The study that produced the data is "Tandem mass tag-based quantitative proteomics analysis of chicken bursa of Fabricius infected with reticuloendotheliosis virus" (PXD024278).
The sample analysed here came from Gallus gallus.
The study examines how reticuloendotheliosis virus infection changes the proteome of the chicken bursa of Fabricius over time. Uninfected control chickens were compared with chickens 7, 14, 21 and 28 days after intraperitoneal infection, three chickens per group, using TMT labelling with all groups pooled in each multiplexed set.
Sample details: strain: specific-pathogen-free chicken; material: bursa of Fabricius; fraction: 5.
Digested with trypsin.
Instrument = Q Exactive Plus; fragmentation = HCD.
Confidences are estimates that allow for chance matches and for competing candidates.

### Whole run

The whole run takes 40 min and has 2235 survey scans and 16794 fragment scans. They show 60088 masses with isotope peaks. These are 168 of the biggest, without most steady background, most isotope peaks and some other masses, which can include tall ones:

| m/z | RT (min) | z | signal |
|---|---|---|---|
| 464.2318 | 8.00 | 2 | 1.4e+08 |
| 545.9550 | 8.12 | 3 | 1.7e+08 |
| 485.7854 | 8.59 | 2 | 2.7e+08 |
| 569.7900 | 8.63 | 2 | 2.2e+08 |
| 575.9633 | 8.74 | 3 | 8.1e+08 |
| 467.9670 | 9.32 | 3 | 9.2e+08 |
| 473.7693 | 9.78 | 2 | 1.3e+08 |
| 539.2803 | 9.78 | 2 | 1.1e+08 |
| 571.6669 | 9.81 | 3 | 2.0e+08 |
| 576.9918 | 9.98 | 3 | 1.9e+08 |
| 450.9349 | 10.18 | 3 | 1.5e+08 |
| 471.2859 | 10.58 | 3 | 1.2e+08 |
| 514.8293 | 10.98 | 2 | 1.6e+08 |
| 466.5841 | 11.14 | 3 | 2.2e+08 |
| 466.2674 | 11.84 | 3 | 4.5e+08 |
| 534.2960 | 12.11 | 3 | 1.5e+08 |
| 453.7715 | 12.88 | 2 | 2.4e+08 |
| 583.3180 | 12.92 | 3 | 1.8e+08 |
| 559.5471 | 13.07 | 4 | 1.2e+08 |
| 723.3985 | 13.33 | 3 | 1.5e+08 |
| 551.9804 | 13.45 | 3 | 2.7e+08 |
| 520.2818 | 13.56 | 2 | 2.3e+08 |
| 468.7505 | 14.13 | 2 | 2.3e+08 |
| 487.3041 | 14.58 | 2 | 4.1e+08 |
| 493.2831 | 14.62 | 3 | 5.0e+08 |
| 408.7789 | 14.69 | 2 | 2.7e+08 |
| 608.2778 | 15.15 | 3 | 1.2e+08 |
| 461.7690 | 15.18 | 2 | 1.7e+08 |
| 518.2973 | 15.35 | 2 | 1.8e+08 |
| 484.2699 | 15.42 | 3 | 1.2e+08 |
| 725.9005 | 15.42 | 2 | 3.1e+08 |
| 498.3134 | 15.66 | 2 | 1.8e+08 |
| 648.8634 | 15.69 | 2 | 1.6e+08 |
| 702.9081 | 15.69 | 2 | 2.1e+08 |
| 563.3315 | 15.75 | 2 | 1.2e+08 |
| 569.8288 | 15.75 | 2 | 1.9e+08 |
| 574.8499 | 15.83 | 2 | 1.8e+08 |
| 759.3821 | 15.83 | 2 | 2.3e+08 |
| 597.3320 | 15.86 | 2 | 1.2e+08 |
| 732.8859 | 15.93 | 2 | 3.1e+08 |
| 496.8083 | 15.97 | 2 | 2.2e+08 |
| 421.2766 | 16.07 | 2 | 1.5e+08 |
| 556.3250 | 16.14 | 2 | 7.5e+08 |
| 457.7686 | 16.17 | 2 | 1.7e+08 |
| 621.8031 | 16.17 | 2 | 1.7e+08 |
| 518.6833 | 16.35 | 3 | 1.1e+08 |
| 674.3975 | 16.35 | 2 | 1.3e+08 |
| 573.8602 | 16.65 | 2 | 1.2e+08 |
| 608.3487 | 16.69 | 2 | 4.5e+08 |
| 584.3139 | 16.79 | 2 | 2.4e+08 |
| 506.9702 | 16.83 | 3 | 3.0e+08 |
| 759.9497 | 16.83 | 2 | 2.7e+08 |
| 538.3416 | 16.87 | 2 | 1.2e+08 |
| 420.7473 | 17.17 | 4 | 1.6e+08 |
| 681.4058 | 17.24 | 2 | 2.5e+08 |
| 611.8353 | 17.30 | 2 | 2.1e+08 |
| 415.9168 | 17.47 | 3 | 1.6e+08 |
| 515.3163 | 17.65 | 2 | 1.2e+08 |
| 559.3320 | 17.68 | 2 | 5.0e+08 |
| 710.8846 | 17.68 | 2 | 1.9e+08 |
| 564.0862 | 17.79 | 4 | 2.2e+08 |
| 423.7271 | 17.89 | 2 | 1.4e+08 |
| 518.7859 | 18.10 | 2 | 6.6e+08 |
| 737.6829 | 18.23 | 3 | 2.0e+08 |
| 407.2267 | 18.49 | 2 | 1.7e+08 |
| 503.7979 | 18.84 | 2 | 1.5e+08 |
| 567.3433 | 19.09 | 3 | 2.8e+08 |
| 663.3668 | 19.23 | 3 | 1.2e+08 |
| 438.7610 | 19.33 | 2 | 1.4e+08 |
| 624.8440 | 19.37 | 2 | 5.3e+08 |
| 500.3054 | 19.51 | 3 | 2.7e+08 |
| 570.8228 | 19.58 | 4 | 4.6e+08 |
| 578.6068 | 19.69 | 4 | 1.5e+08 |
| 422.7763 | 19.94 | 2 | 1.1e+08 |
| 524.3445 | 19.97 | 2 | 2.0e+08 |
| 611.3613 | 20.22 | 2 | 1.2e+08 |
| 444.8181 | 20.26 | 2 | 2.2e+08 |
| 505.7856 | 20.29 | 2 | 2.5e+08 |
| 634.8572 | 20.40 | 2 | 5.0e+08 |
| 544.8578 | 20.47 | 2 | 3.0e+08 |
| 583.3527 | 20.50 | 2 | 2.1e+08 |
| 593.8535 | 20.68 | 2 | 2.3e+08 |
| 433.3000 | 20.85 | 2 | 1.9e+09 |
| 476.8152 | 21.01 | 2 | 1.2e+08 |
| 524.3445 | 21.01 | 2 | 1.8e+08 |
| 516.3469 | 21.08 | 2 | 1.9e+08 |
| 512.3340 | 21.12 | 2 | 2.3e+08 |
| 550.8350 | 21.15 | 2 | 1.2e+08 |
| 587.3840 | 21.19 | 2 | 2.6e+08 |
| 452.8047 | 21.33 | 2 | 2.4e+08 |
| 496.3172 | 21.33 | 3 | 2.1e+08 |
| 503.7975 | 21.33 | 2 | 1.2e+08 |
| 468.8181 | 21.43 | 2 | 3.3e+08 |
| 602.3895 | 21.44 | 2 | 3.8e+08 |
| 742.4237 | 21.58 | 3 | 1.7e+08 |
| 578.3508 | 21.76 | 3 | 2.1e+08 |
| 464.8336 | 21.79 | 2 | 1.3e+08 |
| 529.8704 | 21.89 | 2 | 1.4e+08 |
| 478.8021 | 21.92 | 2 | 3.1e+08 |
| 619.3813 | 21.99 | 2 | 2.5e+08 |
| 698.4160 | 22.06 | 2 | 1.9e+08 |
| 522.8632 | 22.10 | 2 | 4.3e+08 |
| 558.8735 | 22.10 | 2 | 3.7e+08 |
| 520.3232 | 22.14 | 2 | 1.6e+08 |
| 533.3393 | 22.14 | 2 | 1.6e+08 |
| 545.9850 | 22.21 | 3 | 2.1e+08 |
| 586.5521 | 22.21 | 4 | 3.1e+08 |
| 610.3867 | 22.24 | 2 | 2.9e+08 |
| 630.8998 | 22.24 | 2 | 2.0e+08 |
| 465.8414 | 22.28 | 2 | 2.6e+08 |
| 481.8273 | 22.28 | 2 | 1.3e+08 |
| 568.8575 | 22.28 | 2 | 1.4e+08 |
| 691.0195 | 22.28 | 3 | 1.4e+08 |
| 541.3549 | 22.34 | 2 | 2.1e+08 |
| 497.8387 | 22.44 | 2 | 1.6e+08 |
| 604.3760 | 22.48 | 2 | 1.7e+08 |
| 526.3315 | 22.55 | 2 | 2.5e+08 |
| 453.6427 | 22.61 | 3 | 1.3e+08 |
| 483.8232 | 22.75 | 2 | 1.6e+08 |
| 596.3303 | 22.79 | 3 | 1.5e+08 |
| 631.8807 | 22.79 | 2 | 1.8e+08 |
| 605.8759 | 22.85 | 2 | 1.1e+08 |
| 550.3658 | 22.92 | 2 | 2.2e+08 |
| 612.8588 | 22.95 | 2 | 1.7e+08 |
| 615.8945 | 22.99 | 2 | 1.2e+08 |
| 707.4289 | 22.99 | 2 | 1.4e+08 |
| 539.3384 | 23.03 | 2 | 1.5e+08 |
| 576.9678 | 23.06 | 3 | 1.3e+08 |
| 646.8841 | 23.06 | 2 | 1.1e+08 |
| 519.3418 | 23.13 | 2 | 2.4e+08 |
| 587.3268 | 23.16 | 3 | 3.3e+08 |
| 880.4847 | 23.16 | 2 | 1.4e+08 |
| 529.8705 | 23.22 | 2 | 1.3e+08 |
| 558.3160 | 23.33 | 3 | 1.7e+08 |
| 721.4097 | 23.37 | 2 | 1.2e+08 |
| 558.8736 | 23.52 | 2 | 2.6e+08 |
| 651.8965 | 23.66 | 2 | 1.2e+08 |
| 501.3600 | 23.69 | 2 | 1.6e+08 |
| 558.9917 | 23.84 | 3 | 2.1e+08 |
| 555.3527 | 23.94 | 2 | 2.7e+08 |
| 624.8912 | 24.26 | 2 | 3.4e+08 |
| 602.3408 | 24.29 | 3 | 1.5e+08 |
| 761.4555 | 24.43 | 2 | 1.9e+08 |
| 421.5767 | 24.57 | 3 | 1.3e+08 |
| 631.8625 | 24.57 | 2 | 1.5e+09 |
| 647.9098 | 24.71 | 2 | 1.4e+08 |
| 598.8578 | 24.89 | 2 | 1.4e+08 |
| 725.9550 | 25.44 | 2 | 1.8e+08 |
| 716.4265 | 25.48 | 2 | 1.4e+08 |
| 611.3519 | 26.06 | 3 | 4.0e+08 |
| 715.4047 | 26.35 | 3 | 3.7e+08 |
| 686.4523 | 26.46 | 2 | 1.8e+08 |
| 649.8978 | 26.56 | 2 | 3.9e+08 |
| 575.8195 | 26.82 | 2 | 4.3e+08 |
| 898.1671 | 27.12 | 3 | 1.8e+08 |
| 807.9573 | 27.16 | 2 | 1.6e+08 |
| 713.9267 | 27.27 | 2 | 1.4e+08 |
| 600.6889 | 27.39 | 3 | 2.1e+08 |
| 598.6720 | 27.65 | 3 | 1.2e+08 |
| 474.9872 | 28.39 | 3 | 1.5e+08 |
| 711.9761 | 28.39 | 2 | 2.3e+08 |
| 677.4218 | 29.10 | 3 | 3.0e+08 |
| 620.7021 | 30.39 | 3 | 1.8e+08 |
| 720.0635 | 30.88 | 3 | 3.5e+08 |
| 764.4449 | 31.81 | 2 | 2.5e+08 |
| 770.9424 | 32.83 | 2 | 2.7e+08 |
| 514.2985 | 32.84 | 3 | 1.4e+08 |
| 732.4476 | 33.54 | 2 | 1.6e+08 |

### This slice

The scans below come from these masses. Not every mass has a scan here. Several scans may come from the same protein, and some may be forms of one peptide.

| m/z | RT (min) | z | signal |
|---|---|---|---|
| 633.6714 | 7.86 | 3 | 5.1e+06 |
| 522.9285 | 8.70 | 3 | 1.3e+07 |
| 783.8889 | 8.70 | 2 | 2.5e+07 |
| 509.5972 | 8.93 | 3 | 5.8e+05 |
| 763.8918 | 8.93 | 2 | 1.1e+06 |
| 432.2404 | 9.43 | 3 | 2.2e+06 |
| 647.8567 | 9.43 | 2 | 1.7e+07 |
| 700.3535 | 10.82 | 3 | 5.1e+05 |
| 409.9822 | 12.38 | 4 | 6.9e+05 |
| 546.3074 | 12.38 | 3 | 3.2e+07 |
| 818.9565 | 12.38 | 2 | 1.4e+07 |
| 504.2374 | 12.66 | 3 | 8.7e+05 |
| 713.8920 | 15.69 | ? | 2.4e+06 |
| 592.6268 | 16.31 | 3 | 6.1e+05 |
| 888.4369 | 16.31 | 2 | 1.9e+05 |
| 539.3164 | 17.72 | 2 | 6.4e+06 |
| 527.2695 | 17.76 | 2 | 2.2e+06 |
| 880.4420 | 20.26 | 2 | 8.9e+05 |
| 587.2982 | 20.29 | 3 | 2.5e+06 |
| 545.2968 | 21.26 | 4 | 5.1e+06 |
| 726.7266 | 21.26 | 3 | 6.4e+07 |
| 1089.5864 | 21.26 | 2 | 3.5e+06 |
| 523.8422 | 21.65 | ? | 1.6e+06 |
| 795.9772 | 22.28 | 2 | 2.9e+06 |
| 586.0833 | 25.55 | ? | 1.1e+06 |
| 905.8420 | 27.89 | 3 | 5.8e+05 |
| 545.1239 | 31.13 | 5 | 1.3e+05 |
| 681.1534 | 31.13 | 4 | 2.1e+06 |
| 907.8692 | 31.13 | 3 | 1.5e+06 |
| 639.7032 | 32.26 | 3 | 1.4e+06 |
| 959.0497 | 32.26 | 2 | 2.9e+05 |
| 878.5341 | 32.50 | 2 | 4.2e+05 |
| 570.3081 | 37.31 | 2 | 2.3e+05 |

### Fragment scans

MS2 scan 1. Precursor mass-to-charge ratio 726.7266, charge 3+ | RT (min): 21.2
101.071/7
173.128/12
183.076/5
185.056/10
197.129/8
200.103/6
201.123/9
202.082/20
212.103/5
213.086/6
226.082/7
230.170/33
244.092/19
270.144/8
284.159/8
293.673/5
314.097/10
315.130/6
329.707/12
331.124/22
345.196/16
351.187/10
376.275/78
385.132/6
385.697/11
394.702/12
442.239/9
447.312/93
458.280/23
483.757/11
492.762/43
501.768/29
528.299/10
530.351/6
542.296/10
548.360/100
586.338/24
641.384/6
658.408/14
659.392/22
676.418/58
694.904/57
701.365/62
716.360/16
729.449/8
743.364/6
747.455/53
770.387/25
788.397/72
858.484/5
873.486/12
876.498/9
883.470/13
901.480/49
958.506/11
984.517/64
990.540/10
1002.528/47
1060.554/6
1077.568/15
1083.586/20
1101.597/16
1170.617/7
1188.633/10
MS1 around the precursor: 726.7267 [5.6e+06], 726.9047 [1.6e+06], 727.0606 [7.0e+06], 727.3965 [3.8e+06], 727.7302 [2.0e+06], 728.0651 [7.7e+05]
Leading candidate: [TMT6plex]-DIQDSLTVSNEAQTAK[TMT6plex]
Posterior probability: 0.99
Peak labels:
ion	m/z
Q immonium	101.07
internal-SL-CO	173.13
internal-AQ	200.10
internal-SL	201.12
internal-SN	202.08
intact tag	230.17
internal-QD	244.09
internal-NEA	315.13
y4-H2O++	329.71
internal-QDS	331.12
b1	345.20
y1	376.28
y2	447.31
b2	458.28
y3-H2O	530.35
y3	548.36
b3	586.34
y4-H2O	658.41
y4-NH3	659.39
y4	676.42
b4	701.37
y5-H2O	729.45
y5	747.46
b5-H2O	770.39
b5	788.40
y6-H2O	858.48
a6	873.49
y6	876.50
b6-H2O	883.47
b6	901.48
b7-H2O	984.52
y7	990.54
b7	1002.53
y8-NH3	1060.55
y8	1077.57
b8-H2O	1083.59
b8	1101.60
b9-H2O	1170.62
b9	1188.63

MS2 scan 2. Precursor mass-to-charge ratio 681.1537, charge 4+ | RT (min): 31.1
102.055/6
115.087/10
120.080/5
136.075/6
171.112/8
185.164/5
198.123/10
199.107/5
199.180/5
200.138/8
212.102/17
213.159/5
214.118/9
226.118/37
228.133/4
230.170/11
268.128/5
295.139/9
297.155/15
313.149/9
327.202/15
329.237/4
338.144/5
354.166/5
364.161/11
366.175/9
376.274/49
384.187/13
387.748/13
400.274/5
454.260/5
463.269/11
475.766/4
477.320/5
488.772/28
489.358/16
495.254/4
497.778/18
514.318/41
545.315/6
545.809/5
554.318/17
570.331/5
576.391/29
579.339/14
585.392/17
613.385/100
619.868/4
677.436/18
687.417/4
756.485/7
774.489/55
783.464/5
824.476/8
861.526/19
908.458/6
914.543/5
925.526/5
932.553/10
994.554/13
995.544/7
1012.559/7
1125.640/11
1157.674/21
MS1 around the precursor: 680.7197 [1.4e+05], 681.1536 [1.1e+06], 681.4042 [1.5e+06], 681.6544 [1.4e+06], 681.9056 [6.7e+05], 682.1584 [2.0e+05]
Leading candidate: [TMT6plex]-VANVPNTSLIVNIPQASPTSIK[TMT6plex]
Posterior probability: 0.99
Peak labels:
ion	m/z
internal-PT-CO	171.11
internal-IV-CO	185.16
internal-PQ-CO	198.12
internal-PT	199.11
internal-NI-CO	200.14
internal-PN	212.10
internal-IV	213.16
internal-NV	214.12
internal-PQ	226.12
internal-NI	228.13
intact tag	230.17
internal-PNT-H2O	295.14
internal-PQA	297.16
internal-PNT	313.15
internal-IVN	327.20
b1	329.24
y1	376.27
internal-PQAS	384.19
y5++	387.75
b2	400.27
y2	489.36
b3	514.32
y9-H2O++	570.33
y3	576.39
y9++	579.34
a4	585.39
b4	613.39
y4	677.44
y5-H2O	756.49
y5	774.49
b6	824.48
y6	861.53
y7-H2O	914.54
b7	925.53
y7	932.55
b8-H2O	994.55
b8	1012.56
b9	1125.64
y9	1157.67

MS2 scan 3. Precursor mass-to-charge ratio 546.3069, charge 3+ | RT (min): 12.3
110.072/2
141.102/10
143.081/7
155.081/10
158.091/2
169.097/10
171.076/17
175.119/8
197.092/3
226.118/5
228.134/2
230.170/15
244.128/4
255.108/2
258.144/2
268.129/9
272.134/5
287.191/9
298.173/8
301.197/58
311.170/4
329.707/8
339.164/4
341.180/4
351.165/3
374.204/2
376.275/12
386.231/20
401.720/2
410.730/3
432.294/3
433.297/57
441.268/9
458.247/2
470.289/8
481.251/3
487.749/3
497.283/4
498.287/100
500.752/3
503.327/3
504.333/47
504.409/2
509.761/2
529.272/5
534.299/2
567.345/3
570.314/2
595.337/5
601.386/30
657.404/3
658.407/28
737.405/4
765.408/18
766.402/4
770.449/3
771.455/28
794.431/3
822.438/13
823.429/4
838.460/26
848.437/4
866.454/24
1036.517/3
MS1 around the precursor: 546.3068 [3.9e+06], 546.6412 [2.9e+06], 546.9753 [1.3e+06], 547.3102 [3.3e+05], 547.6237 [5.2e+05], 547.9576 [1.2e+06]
Leading candidate: [TMT6plex]-GPGGPP[Oxidation]GTP[Oxidation]GPAGK[TMT6plex]
Posterior probability: 0.75
Alternative assignments: anything else, probability 0.25
Peak labels:
ion	m/z
internal-PA-CO	141.10
internal-P[Oxidation]G-CO	143.08
internal-PG	155.08
internal-PA	169.10
internal-P[Oxidation]G	171.08
internal-GPA	226.12
intact tag	230.17
internal-GPP[Oxidation]	268.13
b1	287.19
y4++	301.20
y5++	329.71
internal-P[Oxidation]GPA	339.16
y1	376.28
y6++	386.23
y2	433.30
b3	441.27
a4	470.29
b4	498.29
y3	504.33
a5	567.35
y10++	570.31
b5	595.34
y4	601.39
y5	658.41
b7	765.41
y6	771.46
a8	838.46
b8-H2O	848.44
b8	866.45
b10	1036.52

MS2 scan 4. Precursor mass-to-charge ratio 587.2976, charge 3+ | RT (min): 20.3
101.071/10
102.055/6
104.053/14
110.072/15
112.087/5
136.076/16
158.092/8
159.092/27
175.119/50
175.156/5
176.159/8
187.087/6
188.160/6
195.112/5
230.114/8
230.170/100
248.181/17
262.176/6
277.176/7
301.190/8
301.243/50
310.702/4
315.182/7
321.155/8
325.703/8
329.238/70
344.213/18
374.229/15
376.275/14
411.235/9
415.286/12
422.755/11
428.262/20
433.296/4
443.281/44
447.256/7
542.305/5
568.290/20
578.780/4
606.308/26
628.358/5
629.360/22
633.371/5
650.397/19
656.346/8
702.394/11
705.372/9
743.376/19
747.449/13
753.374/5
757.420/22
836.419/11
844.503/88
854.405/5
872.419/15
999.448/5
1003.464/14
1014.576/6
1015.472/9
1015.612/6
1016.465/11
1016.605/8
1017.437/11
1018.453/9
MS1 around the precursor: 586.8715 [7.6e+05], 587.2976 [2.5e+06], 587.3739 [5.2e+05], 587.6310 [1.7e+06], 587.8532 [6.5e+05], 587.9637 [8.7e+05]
Leading candidate: [TMT6plex]-NVWQMESNNPGVR
Posterior probability: 0.99
Peak labels:
ion	m/z
Q immonium	101.07
E immonium	102.06
M immonium	104.05
R-NH3 immonium	112.09
y1-NH3	158.09
W immonium	159.09
y1	175.12
intact tag	230.17
b1	344.21
y4-NH3	411.24
a2	415.29
y4	428.26
b2	443.28
y5	542.31
b3	629.36
y6	656.35
y7	743.38
b4	757.42
y8-H2O	854.41
y8	872.42
y9	1003.46

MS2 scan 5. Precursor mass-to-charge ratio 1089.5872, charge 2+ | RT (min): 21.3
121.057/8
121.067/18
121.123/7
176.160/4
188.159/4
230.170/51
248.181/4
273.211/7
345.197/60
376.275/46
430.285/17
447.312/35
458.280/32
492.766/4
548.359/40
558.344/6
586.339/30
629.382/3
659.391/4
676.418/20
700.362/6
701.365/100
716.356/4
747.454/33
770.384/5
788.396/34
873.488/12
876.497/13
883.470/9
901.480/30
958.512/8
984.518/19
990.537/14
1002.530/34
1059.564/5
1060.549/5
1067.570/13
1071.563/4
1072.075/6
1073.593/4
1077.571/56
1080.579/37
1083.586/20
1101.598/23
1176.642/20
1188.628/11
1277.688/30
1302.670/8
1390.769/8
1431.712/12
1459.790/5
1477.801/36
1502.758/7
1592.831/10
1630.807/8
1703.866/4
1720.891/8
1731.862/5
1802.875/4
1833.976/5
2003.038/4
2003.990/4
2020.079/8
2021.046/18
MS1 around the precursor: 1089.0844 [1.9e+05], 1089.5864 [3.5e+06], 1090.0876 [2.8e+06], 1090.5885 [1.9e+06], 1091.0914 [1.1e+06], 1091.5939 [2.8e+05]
The same neutral mass as scan 1, at another charge and at about the same time. The peaks in common include that scan's y1, y2, y3, y4, y5, y6, y7 and y8.
Leading candidate: [TMT6plex]-DIQDSLTVSNEAQTAK[TMT6plex]
Posterior probability: 0.99
Peak labels:
ion	m/z
intact tag	230.17
b1	345.20
y1	376.28
a2	430.29
y2	447.31
b2	458.28
y3	548.36
a3	558.34
b3	586.34
y4-NH3	659.39
y4	676.42
b4	701.37
y5	747.45
b5-H2O	770.38
b5	788.40
a6	873.49
y6	876.50
b6-H2O	883.47
b6	901.48
b7-H2O	984.52
y7	990.54
b7	1002.53
y8-H2O	1059.56
y8-NH3	1060.55
y8	1077.57
prec-H2O++	1080.58
b8-H2O	1083.59
b8	1101.60
y9	1176.64
b9	1188.63
y10	1277.69
b10	1302.67
y11	1390.77
b11	1431.71
y12-H2O	1459.79
y12	1477.80
b12	1502.76
y13	1592.83
b13	1630.81
y14-NH3	1703.87
y14	1720.89
b14	1731.86
y15	1833.98

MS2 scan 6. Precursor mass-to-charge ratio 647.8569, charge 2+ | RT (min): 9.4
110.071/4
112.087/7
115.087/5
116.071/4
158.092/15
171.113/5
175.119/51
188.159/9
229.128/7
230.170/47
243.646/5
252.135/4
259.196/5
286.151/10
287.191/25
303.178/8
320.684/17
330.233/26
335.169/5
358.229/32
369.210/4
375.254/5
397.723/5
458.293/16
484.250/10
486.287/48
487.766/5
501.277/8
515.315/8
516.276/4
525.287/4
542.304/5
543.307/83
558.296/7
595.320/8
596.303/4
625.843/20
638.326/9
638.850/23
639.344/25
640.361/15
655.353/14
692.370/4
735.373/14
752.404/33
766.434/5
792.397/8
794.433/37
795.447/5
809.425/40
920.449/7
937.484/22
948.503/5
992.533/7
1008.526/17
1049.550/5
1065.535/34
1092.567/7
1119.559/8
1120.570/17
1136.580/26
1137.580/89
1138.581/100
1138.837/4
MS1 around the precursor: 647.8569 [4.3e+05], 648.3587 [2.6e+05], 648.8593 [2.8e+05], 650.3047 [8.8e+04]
Leading candidate: [TMT6plex]-GAQGPPGPTGAR
Posterior probability: 0.99
Peak labels:
ion	m/z
R-NH3 immonium	112.09
y1-NH3	158.09
y1	175.12
y2-NH3	229.13
intact tag	230.17
internal-GPP	252.14
a1	259.20
y3-NH3	286.15
b1	287.19
y3	303.18
a2	330.23
b2	358.23
a3	458.29
y5-NH3	484.25
b3	486.29
y5	501.28
a4	515.32
b4	543.31
y6	558.30
y7-NH3	638.33
prec-H2O++	638.85
prec-NH3++	639.34
b5	640.36
y7	655.35
y8-NH3	735.37
y8	752.40
y9-NH3	792.40
b7	794.43
y9	809.43
y10-NH3	920.45
y10	937.48
b9	992.53
y11	1008.53
b10	1049.55

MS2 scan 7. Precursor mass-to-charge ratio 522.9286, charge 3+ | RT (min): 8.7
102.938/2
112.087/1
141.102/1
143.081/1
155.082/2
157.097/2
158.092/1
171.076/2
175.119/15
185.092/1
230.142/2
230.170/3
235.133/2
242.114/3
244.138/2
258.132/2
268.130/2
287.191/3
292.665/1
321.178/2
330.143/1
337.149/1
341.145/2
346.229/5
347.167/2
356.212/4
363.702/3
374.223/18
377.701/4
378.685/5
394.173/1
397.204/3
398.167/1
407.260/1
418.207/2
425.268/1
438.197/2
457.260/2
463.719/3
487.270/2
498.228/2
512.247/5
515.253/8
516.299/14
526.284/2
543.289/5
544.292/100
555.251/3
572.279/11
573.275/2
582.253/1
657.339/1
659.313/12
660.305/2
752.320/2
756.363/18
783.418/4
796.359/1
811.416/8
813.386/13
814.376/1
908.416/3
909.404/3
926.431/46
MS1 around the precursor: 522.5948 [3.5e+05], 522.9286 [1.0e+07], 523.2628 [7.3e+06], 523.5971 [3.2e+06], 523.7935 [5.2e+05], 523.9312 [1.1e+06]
Leading candidate: [TMT6plex]-GSP[Oxidation]GPP[Oxidation]GPSGPAGDR
Posterior probability: 0.90
Peak labels:
ion	m/z
R-NH3 immonium	112.09
internal-P[Oxidation]G-CO	143.08
internal-GP	155.08
internal-PS-CO	157.10
y1-NH3	158.09
internal-P[Oxidation]G	171.08
y1	175.12
internal-PS	185.09
intact tag	230.17
internal-GPS	242.11
y5++	258.13
internal-P[Oxidation]GP	268.13
b1	287.19
y3-NH3	330.14
internal-PAGD	341.15
a2	346.23
y3	347.17
b2-H2O	356.21
b2	374.22
y8++	378.69
y4	418.21
internal-P[Oxidation]GPP[Oxidation]G	438.20
y10++	463.72
b3	487.27
y5-NH3	498.23
y11++	512.25
y5	515.25
a4	516.30
b4-H2O	526.28
b4	544.29
y6-NH3	555.25
y6	572.28
y7	659.31
y8	756.36
a7	783.42
y9-NH3	796.36
b7	811.42
y9	813.39
y10-H2O	908.42
y10-NH3	909.40
y10	926.43

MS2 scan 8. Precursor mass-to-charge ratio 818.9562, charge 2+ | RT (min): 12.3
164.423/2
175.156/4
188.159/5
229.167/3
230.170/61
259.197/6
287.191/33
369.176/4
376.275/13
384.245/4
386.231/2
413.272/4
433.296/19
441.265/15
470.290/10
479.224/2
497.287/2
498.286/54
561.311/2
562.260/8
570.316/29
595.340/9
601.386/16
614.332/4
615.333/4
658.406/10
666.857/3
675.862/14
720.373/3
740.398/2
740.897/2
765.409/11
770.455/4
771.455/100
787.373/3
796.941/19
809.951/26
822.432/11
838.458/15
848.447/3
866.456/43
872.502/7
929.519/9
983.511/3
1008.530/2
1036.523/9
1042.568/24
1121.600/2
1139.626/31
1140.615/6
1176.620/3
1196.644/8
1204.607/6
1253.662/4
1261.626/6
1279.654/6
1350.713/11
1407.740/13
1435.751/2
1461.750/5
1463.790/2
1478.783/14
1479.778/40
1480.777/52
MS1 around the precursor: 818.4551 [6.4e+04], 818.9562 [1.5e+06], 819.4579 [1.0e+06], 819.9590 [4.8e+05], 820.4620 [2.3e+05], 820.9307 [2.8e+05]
Leading candidate: [TMT6plex]-GPGGPP[Oxidation]GTP[Oxidation]GPAGK[TMT6plex]
Posterior probability: 0.90
Peak labels:
ion	m/z
intact tag	230.17
a1	259.20
b1	287.19
internal-PP[Oxidation]GT	369.18
y1	376.28
b2	384.25
a3	413.27
y2	433.30
b3	441.27
a4	470.29
internal-PGGPP[Oxidation]G	479.22
b4	498.29
y10-H2O++	561.31
y10++	570.32
b5	595.34
y4	601.39
y5	658.41
y13-H2O++	666.86
y13++	675.86
b7	765.41
y6	771.46
prec-H2O++	809.95
a8	838.46
b8-H2O	848.45
b8	866.46
y7	872.50
y8	929.52
a10	1008.53
b10	1036.52
y9	1042.57
y10	1139.63
a12	1176.62
y11	1196.64
b12	1204.61
y12	1253.66
b13	1261.63
y13	1350.71

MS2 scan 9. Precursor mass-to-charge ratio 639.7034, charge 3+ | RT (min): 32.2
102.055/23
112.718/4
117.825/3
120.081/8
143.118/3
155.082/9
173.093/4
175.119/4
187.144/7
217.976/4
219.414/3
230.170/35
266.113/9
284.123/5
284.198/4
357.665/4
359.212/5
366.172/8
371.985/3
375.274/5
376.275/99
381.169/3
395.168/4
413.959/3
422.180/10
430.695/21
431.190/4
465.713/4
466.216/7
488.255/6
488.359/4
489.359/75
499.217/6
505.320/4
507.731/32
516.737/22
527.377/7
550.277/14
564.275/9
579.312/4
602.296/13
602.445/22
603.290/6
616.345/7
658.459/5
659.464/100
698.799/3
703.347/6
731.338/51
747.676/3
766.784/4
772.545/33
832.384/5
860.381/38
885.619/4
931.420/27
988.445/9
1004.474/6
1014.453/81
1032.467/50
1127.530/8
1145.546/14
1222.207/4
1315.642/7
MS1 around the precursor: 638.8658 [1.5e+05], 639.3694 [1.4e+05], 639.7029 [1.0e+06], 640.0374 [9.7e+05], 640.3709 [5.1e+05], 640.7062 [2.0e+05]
Leading candidate: [TMT6plex]-EENEEATILGILK[TMT6plex]
Posterior probability: 0.99
Peak labels:
ion	m/z
E immonium	102.06
internal-AT-H2O	155.08
internal-AT	173.09
intact tag	230.17
internal-ILG	284.20
b1	359.21
y1	376.28
b2	488.26
y2	489.36
b3	602.30
y3	602.45
y4	659.46
a4	703.35
b4	731.34
y5	772.55
a5	832.38
b5	860.38
b6	931.42
a7	1004.47
b7-H2O	1014.45
b7	1032.47
b8-H2O	1127.53
b8	1145.55
b10	1315.64

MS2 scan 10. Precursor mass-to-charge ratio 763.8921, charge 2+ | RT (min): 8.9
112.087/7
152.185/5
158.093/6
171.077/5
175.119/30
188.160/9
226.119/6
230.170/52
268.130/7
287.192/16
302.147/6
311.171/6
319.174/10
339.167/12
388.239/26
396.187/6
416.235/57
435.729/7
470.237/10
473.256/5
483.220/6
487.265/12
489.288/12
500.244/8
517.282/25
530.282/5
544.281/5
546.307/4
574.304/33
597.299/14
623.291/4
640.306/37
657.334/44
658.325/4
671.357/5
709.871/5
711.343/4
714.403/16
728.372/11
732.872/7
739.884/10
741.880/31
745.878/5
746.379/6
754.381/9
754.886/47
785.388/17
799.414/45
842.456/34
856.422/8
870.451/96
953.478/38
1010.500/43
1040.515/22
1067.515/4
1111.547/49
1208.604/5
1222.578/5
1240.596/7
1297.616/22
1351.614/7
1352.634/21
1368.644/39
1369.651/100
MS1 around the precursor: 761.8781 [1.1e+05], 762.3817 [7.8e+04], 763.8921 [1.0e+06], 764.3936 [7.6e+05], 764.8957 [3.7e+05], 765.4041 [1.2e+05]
Leading candidate: [TMT6plex]-GETGPAGAP[Oxidation]GPAGSR
Posterior probability: 0.90
Peak labels:
ion	m/z
R-NH3 immonium	112.09
y1-NH3	158.09
internal-P[Oxidation]G	171.08
y1	175.12
internal-GPA	226.12
intact tag	230.17
internal-P[Oxidation]GP	268.13
b1	287.19
y3-NH3	302.15
y3	319.17
internal-AP[Oxidation]GP	339.17
a2	388.24
internal-P[Oxidation]GPAG	396.19
b2	416.24
y5-NH3	470.24
internal-P[Oxidation]GPAGS	483.22
y5	487.27
a3	489.29
b3	517.28
y6	544.28
a4	546.31
b4	574.30
y7-NH3	640.31
y7	657.33
b5	671.36
y8-NH3	711.34
y8	728.37
prec-H2O++	754.89
y9	785.39
b7	799.41
a8	842.46
y10	856.42
b8	870.45
y11	953.48
y12	1010.50
b10	1040.52
y13	1111.55
b12	1208.60
y14-H2O	1222.58
y14	1240.60

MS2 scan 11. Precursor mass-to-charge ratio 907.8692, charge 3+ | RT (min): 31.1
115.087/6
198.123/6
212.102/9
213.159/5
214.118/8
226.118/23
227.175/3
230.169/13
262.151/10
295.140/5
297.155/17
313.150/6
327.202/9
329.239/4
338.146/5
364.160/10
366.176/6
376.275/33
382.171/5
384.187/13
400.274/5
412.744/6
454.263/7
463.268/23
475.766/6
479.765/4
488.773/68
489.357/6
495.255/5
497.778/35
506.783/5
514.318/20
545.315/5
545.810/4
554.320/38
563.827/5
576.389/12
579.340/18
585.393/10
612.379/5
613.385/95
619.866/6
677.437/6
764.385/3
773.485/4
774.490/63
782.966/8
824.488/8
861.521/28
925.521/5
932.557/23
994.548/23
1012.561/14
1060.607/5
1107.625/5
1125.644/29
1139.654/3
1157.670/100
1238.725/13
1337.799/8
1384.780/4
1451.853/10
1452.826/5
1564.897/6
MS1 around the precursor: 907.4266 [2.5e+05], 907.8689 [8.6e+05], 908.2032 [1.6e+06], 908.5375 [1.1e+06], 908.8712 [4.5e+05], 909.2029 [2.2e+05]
Same neutral mass as scan 2, in a different charge state and at about the same time. The peaks in common include scan 2's y2, y3, y4, y5, y6, y7, y9 and y9++.
Leading candidate: [TMT6plex]-VANVPNTSLIVNIPQASPTSIK[TMT6plex]
Posterior probability: 0.99
Peak labels:
ion	m/z
internal-PQ-CO	198.12
internal-PN	212.10
internal-IV	213.16
internal-NV	214.12
internal-PQ	226.12
internal-LI	227.18
intact tag	230.17
internal-PNT-H2O	295.14
internal-PQA	297.16
internal-PNT	313.15
internal-IVN	327.20
b1	329.24
y1	376.28
internal-PQAS	384.19
b2	400.27
y2	489.36
b3	514.32
y3	576.39
y9++	579.34
a4	585.39
b4	613.39
y4	677.44
y5	774.49
b6	824.49
y6	861.52
b7	925.52
y7	932.56
b8-H2O	994.55
b8	1012.56
y8	1060.61
b9-H2O	1107.63
b9	1125.64
y9-H2O	1139.65
y9	1157.67
b10	1238.73
b11	1337.80
y11	1384.78
b12	1451.85

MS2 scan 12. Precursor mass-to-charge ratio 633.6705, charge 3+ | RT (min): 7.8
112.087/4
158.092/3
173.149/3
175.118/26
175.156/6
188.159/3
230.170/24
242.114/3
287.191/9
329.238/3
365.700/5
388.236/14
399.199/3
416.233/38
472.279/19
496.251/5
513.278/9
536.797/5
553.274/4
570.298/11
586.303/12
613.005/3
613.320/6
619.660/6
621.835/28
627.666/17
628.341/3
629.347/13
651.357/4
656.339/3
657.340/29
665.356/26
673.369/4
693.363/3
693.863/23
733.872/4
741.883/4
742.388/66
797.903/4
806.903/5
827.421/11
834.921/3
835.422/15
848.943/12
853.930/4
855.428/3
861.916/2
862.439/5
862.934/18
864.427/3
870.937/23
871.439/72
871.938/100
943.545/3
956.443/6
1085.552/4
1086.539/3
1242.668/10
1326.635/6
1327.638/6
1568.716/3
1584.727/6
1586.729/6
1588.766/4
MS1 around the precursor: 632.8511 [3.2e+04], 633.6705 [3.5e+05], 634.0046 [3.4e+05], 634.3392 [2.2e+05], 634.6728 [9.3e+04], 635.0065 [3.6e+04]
Leading candidate: unidentified

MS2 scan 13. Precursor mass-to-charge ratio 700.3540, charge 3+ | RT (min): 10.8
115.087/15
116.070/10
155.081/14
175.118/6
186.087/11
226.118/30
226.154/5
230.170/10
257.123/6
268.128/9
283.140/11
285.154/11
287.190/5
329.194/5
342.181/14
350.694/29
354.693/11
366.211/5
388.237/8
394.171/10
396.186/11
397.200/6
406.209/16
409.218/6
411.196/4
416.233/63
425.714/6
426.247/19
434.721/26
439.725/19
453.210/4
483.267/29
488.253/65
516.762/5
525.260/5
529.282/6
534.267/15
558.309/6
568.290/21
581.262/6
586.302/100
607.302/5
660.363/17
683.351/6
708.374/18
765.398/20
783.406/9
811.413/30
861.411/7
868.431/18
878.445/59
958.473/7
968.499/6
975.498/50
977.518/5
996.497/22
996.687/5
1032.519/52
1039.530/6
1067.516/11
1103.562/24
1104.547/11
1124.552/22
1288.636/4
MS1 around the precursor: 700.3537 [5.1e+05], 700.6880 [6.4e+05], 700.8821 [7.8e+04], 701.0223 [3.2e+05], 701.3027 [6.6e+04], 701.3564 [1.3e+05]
Leading candidate: [TMT6plex]-GEP[Oxidation]GPQGQAGPP[Oxidation]GPQGPPGR
Posterior probability: 0.90
Peak labels:
ion	m/z
internal-GP	155.08
y1	175.12
internal-QG	186.09
internal-PQ	226.12
intact tag	230.17
internal-GQA	257.12
internal-P[Oxidation]GP	268.13
internal-GPQ	283.14
b1	287.19
y3	329.19
y7++	354.69
a2	388.24
internal-P[Oxidation]GPQ	396.19
y4-NH3	409.22
internal-PQGQ	411.20
b2	416.23
y4	426.25
y9++	439.73
internal-P[Oxidation]GPQG	453.21
y5	483.27
y10++	488.25
y11++	516.76
b3	529.28
internal-PQGPPG	534.27
a4	558.31
b4-H2O	568.29
b4	586.30
b5	683.35
y7	708.37
y8	765.40
b6	811.41
y9-NH3	861.41
b7	868.43
y9	878.45
y10-NH3	958.47
a8	968.50
y10	975.50
b8	996.50
y11	1032.52
y12	1103.56
b10	1124.55
y14	1288.64

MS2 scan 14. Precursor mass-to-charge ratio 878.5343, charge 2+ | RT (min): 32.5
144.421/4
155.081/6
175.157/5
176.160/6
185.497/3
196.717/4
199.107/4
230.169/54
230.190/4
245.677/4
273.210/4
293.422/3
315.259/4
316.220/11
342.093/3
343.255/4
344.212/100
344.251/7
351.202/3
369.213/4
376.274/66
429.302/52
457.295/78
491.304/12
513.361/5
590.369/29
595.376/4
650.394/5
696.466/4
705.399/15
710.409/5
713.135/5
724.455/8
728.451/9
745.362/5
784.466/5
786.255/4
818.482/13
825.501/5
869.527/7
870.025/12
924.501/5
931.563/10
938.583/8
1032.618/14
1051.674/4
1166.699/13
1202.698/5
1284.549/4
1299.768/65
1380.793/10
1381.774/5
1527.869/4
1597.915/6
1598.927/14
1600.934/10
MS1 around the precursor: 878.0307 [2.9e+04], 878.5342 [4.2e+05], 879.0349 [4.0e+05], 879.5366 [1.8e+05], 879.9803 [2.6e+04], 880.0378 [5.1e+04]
Leading candidate: [TMT6plex]-NIPGITLLDVN[Deamidated]K[TMT6plex]
Posterior probability: 0.99
Peak labels:
ion	m/z
internal-PG	155.08
intact tag	230.17
a1	316.22
b1	344.21
internal-PGIT	369.21
y1	376.27
a2	429.30
b2	457.30
y2	491.30
y3	590.37
y10++	650.39
y4	705.40
b5	724.46
y5	818.48
b6	825.50
prec-H2O++	869.53
prec-NH3++	870.03
y6	931.56
b7	938.58
y7	1032.62
b8	1051.67
b9	1166.70
y10	1299.77
b11	1380.79

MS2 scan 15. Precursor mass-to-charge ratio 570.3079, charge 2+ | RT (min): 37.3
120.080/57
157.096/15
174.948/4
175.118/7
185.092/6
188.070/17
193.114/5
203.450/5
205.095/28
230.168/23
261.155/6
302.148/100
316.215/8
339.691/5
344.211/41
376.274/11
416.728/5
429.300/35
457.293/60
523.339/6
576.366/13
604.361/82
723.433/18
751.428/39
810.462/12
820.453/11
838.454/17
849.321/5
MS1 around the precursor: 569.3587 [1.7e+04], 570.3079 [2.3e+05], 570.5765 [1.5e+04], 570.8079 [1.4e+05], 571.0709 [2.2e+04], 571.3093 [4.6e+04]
Leading candidate: [TMT6plex]-NIFFSPW
Posterior probability: 0.99
Peak labels:
ion	m/z
F immonium	120.08
internal-SP-CO	157.10
internal-SP	185.09
y1	205.10
intact tag	230.17
y2	302.15
a1	316.22
b1	344.21
a2	429.30
b2	457.29
a3	576.37
b3	604.36
a4	723.43
b4	751.43
a5	810.46
b5-H2O	820.45
b5	838.45

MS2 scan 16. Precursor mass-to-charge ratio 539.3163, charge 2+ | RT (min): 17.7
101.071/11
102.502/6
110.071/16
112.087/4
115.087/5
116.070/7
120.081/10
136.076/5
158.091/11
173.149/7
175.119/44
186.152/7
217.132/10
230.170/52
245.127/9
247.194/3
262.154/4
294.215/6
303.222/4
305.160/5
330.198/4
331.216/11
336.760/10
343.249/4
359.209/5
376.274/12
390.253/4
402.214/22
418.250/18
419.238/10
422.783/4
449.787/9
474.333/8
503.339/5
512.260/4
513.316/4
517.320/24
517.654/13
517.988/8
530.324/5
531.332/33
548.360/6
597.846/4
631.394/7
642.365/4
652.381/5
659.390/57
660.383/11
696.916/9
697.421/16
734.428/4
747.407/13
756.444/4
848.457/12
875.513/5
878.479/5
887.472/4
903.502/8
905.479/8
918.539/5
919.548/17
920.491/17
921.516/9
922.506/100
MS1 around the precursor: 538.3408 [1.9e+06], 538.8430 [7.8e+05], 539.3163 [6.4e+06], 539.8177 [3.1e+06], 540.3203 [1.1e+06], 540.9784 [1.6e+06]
Leading candidate: [TMT6plex]-TSIQPFR
Posterior probability: 0.99
Peak labels:
ion	m/z
Q immonium	101.07
R-NH3 immonium	112.09
F immonium	120.08
y1-NH3	158.09
y1	175.12
intact tag	230.17
a1	303.22
y2-NH3	305.16
b1	331.22
a2	390.25
y3-NH3	402.21
b2	418.25
y3	419.24
a3	503.34
b3-H2O	513.32
b3	531.33
a4	631.39
b4-NH3	642.37
b4	659.39
y5	660.38
y6	747.41
b5	756.44
a6	875.51
b6	903.50

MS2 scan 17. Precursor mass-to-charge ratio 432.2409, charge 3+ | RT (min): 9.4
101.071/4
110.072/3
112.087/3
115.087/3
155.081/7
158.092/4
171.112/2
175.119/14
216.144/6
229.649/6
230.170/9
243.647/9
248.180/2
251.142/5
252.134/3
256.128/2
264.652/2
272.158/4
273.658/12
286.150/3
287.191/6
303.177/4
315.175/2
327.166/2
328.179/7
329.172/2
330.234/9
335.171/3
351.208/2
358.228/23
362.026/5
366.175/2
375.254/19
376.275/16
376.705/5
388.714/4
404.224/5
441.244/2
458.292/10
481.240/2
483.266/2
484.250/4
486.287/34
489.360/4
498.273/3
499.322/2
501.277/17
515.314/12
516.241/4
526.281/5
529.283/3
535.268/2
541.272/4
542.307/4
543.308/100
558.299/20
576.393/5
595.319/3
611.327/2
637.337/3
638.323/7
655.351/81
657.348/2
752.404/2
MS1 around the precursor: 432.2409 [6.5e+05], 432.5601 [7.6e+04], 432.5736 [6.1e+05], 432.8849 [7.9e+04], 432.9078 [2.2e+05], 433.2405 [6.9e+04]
Same neutral mass as scan 6, at another charge and at about the same time. The peaks in common include that scan's b3, b4, y1, y3, y5, y6, y7 and y8.
Leading candidate: [TMT6plex]-GAQGPPGPTGAR
Posterior probability: 0.99
Peak labels:
ion	m/z
Q immonium	101.07
R-NH3 immonium	112.09
internal-GP	155.08
y1-NH3	158.09
y1	175.12
intact tag	230.17
y5++	251.14
internal-GPP	252.13
internal-GPT	256.13
y3-NH3	286.15
b1	287.19
y3	303.18
internal-PTGA	327.17
y7++	328.18
a2	330.23
b2	358.23
y8++	376.71
y4	404.22
a3	458.29
internal-PGPTGA	481.24
y5-H2O	483.27
y5-NH3	484.25
b3	486.29
y5	501.28
a4	515.31
b4-NH3	526.28
y6-NH3	541.27
b4	543.31
y6	558.30
y7-H2O	637.34
y7-NH3	638.32
y7	655.35
y8	752.40

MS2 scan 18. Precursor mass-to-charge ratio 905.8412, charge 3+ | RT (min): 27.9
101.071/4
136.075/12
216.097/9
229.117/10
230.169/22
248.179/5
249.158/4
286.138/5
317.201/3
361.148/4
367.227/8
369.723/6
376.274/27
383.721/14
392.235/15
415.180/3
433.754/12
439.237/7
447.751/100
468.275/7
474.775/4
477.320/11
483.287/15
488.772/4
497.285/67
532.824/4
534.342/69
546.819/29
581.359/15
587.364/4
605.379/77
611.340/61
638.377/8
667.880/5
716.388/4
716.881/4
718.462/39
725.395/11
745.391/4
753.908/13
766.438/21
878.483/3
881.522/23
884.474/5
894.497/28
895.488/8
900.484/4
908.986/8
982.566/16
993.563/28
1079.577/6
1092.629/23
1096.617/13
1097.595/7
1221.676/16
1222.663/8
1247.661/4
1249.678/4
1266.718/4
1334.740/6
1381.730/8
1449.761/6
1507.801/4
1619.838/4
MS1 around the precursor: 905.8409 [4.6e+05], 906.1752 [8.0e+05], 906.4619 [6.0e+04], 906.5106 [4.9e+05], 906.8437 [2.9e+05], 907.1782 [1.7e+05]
Leading candidate: [TMT6plex]-HTLGQQVVEIDGLNTYIAGTK[TMT6plex]
Posterior probability: 0.99
Peak labels:
ion	m/z
Q immonium	101.07
Y immonium	136.08
internal-NT	216.10
internal-VE	229.12
intact tag	230.17
internal-IDG	286.14
b1	367.23
y1	376.27
b5++	383.72
internal-EIDG	415.18
b6-NH3++	439.24
b6++	447.75
b2	468.28
y2	477.32
b7-NH3++	488.77
b7++	497.29
y3	534.34
b8++	546.82
b3	581.36
y4-H2O	587.36
y4	605.38
b9++	611.34
b4	638.38
b10++	667.88
b11-H2O++	716.39
b11-NH3++	716.88
y5	718.46
b11++	725.40
b12-NH3++	745.39
b12++	753.91
b5	766.44
y6	881.52
b6	894.50
b15-H2O++	908.99
y7	982.57
b7	993.56
y8-NH3	1079.58
b8	1092.63
y8	1096.62
b9	1221.68
y10	1266.72

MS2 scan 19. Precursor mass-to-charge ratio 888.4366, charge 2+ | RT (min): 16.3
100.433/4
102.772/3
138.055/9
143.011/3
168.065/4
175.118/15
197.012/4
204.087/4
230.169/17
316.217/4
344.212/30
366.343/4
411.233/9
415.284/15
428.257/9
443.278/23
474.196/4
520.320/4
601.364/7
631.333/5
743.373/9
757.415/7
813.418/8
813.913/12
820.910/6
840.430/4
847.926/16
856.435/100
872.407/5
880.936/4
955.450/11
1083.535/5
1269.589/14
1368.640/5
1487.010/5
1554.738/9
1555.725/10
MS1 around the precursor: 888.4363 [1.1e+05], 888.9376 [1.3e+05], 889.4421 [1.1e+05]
Relative to scan 4, the neutral mass is about 15.99 Da heavier. The peaks in common include scan 4's b1, b2, b4, y1, y4, y7 and y8.
Leading candidate: [TMT6plex]-NVWQM[Oxidation]ESNNPGVR
Posterior probability: 0.99
Peak labels:
ion	m/z
y1	175.12
intact tag	230.17
a1	316.22
b1	344.21
y4-NH3	411.23
a2	415.28
y4	428.26
b2	443.28
a3	601.36
y7	743.37
b4	757.42
prec-CH4SO++	856.44
y8	872.41
y9-CH4SO	955.45
y11-CH4SO	1269.59

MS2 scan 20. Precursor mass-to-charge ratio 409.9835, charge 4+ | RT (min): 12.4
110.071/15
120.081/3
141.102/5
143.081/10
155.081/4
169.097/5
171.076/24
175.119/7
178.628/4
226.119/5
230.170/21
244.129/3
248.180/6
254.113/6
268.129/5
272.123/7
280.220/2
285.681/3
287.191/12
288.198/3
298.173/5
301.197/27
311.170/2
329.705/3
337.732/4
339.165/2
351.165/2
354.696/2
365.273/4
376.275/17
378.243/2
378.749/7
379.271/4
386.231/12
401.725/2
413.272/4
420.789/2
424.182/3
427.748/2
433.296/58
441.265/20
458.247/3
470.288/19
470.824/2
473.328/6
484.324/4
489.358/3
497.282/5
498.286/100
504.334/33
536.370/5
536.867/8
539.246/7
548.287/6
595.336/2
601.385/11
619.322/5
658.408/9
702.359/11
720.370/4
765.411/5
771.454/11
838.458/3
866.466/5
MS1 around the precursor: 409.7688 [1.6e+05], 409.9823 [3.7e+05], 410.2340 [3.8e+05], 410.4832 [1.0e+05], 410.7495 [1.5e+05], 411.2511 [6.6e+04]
The same neutral mass as scan 8, in a different charge state and at about the same time. Shared peaks include scan 8's b4, b5, b7, y1, y2, y4, y5 and y6.
Leading candidate: [TMT6plex]-GPGGPP[Oxidation]GTP[Oxidation]GPAGK[TMT6plex]
Posterior probability: 0.75
Alternative assignments: anything else, probability 0.25
Peak labels:
ion	m/z
internal-PA-CO	141.10
internal-P[Oxidation]G-CO	143.08
internal-PG	155.08
internal-PA	169.10
internal-P[Oxidation]G	171.08
internal-GPA	226.12
intact tag	230.17
internal-P[Oxidation]GT-H2O	254.11
internal-GPP[Oxidation]	268.13
internal-P[Oxidation]GT	272.12
b1	287.19
y4++	301.20
y5++	329.71
internal-P[Oxidation]GPA	339.17
y1	376.28
y6++	386.23
a3	413.27
y7-H2O++	427.75
y2	433.30
b3	441.27
b4	498.29
y3	504.33
internal-PP[Oxidation]GTP[Oxidation]G	539.25
b5	595.34
y4	601.39
y5	658.41
b7	765.41
y6	771.45

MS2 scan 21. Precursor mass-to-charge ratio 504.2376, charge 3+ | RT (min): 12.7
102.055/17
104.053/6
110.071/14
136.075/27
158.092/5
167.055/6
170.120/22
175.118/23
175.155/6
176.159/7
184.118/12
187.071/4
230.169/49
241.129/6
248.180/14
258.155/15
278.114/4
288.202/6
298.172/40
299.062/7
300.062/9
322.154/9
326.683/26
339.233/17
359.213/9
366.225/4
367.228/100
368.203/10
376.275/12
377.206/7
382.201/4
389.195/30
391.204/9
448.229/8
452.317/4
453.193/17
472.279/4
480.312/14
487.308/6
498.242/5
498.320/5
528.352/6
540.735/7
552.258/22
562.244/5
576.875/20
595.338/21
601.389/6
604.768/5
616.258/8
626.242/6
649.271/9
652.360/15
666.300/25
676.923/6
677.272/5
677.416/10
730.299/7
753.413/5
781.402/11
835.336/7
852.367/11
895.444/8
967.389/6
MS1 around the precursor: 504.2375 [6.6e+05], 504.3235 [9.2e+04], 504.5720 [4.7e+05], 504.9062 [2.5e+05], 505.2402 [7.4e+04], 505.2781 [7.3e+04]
Leading candidate: [TMT6plex]-HLDGENYMM[Oxidation]R
Posterior probability: 0.85
Alternative assignments: [TMT6plex]-HLDGENYM[Oxidation]MR, probability 0.10
Same sequence; the site is what is uncertain.
Peak labels for the first candidate:
ion	m/z
E immonium	102.06
M immonium	104.05
H immonium	110.07
Y immonium	136.08
y1-NH3	158.09
y1	175.12
b1++	184.12
internal-GE	187.07
intact tag	230.17
y2-CH4SO	258.16
internal-NY	278.11
b3++	298.17
y2	322.15
b4++	326.68
a1	339.23
b1	367.23
b5-H2O++	382.20
y3-CH4SO	389.20
b5++	391.20
b6++	448.23
a2	452.32
y3	453.19
b2	480.31
y4-CH4SO	552.26
b3	595.34
y4	616.26
b4	652.36
y5-CH4SO	666.30
y5	730.30
b5	781.40
y7-CH4SO	852.37
b6	895.44
y8-CH4SO	967.39

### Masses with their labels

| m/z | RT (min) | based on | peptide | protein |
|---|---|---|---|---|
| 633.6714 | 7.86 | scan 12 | no label | - |
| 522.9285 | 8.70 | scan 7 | [TMT6plex]-GSP[Oxidation]GPP[Oxidation]GPSGPAGDR | COL3A1 |
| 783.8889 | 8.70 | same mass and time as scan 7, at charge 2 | [TMT6plex]-GSP[Oxidation]GPP[Oxidation]GPSGPAGDR | COL3A1 |
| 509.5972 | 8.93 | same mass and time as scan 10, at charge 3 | [TMT6plex]-GETGPAGAP[Oxidation]GPAGSR | COL3A1 |
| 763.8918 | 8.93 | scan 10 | [TMT6plex]-GETGPAGAP[Oxidation]GPAGSR | COL3A1 |
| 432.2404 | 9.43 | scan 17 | [TMT6plex]-GAQGPPGPTGAR | a variant or close relative of COL3A1 |
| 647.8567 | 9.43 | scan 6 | [TMT6plex]-GAQGPPGPTGAR | a variant or close relative of COL3A1 |
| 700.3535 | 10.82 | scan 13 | [TMT6plex]-GEP[Oxidation]GPQGQAGPP[Oxidation]GPQGPPGR | COL3A1 |
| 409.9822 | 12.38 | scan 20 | [TMT6plex]-GPGGPP[Oxidation]GTP[Oxidation]GPAGK[TMT6plex] (uncertain) | COL3A1, if the peptide is right |
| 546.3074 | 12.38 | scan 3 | [TMT6plex]-GPGGPP[Oxidation]GTP[Oxidation]GPAGK[TMT6plex] (uncertain) | COL3A1, if the peptide is right |
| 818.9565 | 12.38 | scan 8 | [TMT6plex]-GPGGPP[Oxidation]GTP[Oxidation]GPAGK[TMT6plex] | COL3A1 |
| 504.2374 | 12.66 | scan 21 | [TMT6plex]-HLDGENYMM[Oxidation]R (site uncertain) | NCAPD2 |
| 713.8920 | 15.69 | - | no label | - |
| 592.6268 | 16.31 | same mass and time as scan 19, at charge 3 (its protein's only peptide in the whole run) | [TMT6plex]-NVWQM[Oxidation]ESNNPGVR | SMPDL3A (rests on one peptide) |
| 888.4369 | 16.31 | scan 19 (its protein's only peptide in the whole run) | [TMT6plex]-NVWQM[Oxidation]ESNNPGVR | SMPDL3A (rests on one peptide) |
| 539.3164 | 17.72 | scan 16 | [TMT6plex]-TSIQPFR | SERPINB10 |
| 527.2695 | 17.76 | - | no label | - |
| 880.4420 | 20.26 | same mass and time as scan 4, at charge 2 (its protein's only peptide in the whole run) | [TMT6plex]-NVWQMESNNPGVR | SMPDL3A (rests on one peptide) |
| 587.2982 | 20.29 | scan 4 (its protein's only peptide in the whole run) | [TMT6plex]-NVWQMESNNPGVR | SMPDL3A (rests on one peptide) |
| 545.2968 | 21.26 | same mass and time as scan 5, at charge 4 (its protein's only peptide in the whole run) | [TMT6plex]-DIQDSLTVSNEAQTAK[TMT6plex] | CAPZA2 (rests on one peptide) |
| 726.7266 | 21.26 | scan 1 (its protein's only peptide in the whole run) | [TMT6plex]-DIQDSLTVSNEAQTAK[TMT6plex] | CAPZA2 (rests on one peptide) |
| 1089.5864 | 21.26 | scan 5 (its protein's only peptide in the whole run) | [TMT6plex]-DIQDSLTVSNEAQTAK[TMT6plex] | CAPZA2 (rests on one peptide) |
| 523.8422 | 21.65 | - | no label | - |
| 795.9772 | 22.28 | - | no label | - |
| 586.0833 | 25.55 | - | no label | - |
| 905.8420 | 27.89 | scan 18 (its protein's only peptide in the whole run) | [TMT6plex]-HTLGQQVVEIDGLNTYIAGTK[TMT6plex] | AMDHD2 (rests on one peptide) |
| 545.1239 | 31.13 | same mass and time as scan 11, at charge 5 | [TMT6plex]-VANVPNTSLIVNIPQASPTSIK[TMT6plex] | GATAD2A |
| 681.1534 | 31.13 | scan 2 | [TMT6plex]-VANVPNTSLIVNIPQASPTSIK[TMT6plex] | GATAD2A |
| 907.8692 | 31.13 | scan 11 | [TMT6plex]-VANVPNTSLIVNIPQASPTSIK[TMT6plex] | GATAD2A |
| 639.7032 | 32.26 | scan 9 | [TMT6plex]-EENEEATILGILK[TMT6plex] | NCAPD2 |
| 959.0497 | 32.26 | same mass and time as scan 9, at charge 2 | [TMT6plex]-EENEEATILGILK[TMT6plex] | NCAPD2 |
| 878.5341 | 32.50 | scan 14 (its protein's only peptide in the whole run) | [TMT6plex]-NIPGITLLDVN[Deamidated]K[TMT6plex] | RPL4 (rests on one peptide) |
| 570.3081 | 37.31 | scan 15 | [TMT6plex]-NIFFSPW | SERPINB10 |

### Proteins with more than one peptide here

- Scans 6, 7, 8, 10, 13 and 17: 5 peptides of Collagen alpha-1(III) chain (Fragments) (COL3A1, P12105) or of its close relatives. Scans 3 and 20 may belong here too.
- Scans 9 and 21: 2 peptides of Condensin complex subunit 1 (NCAPD2, A0A8V0ZNH5). These scans cover residues 324-333 and 550-562 of its 1411 residues.
- Scans 15 and 16: 2 peptides of Heterochromatin-associated protein MENT (SERPINB10, O73790). These scans cover residues 27-33 and 208-214 of its 410 residues.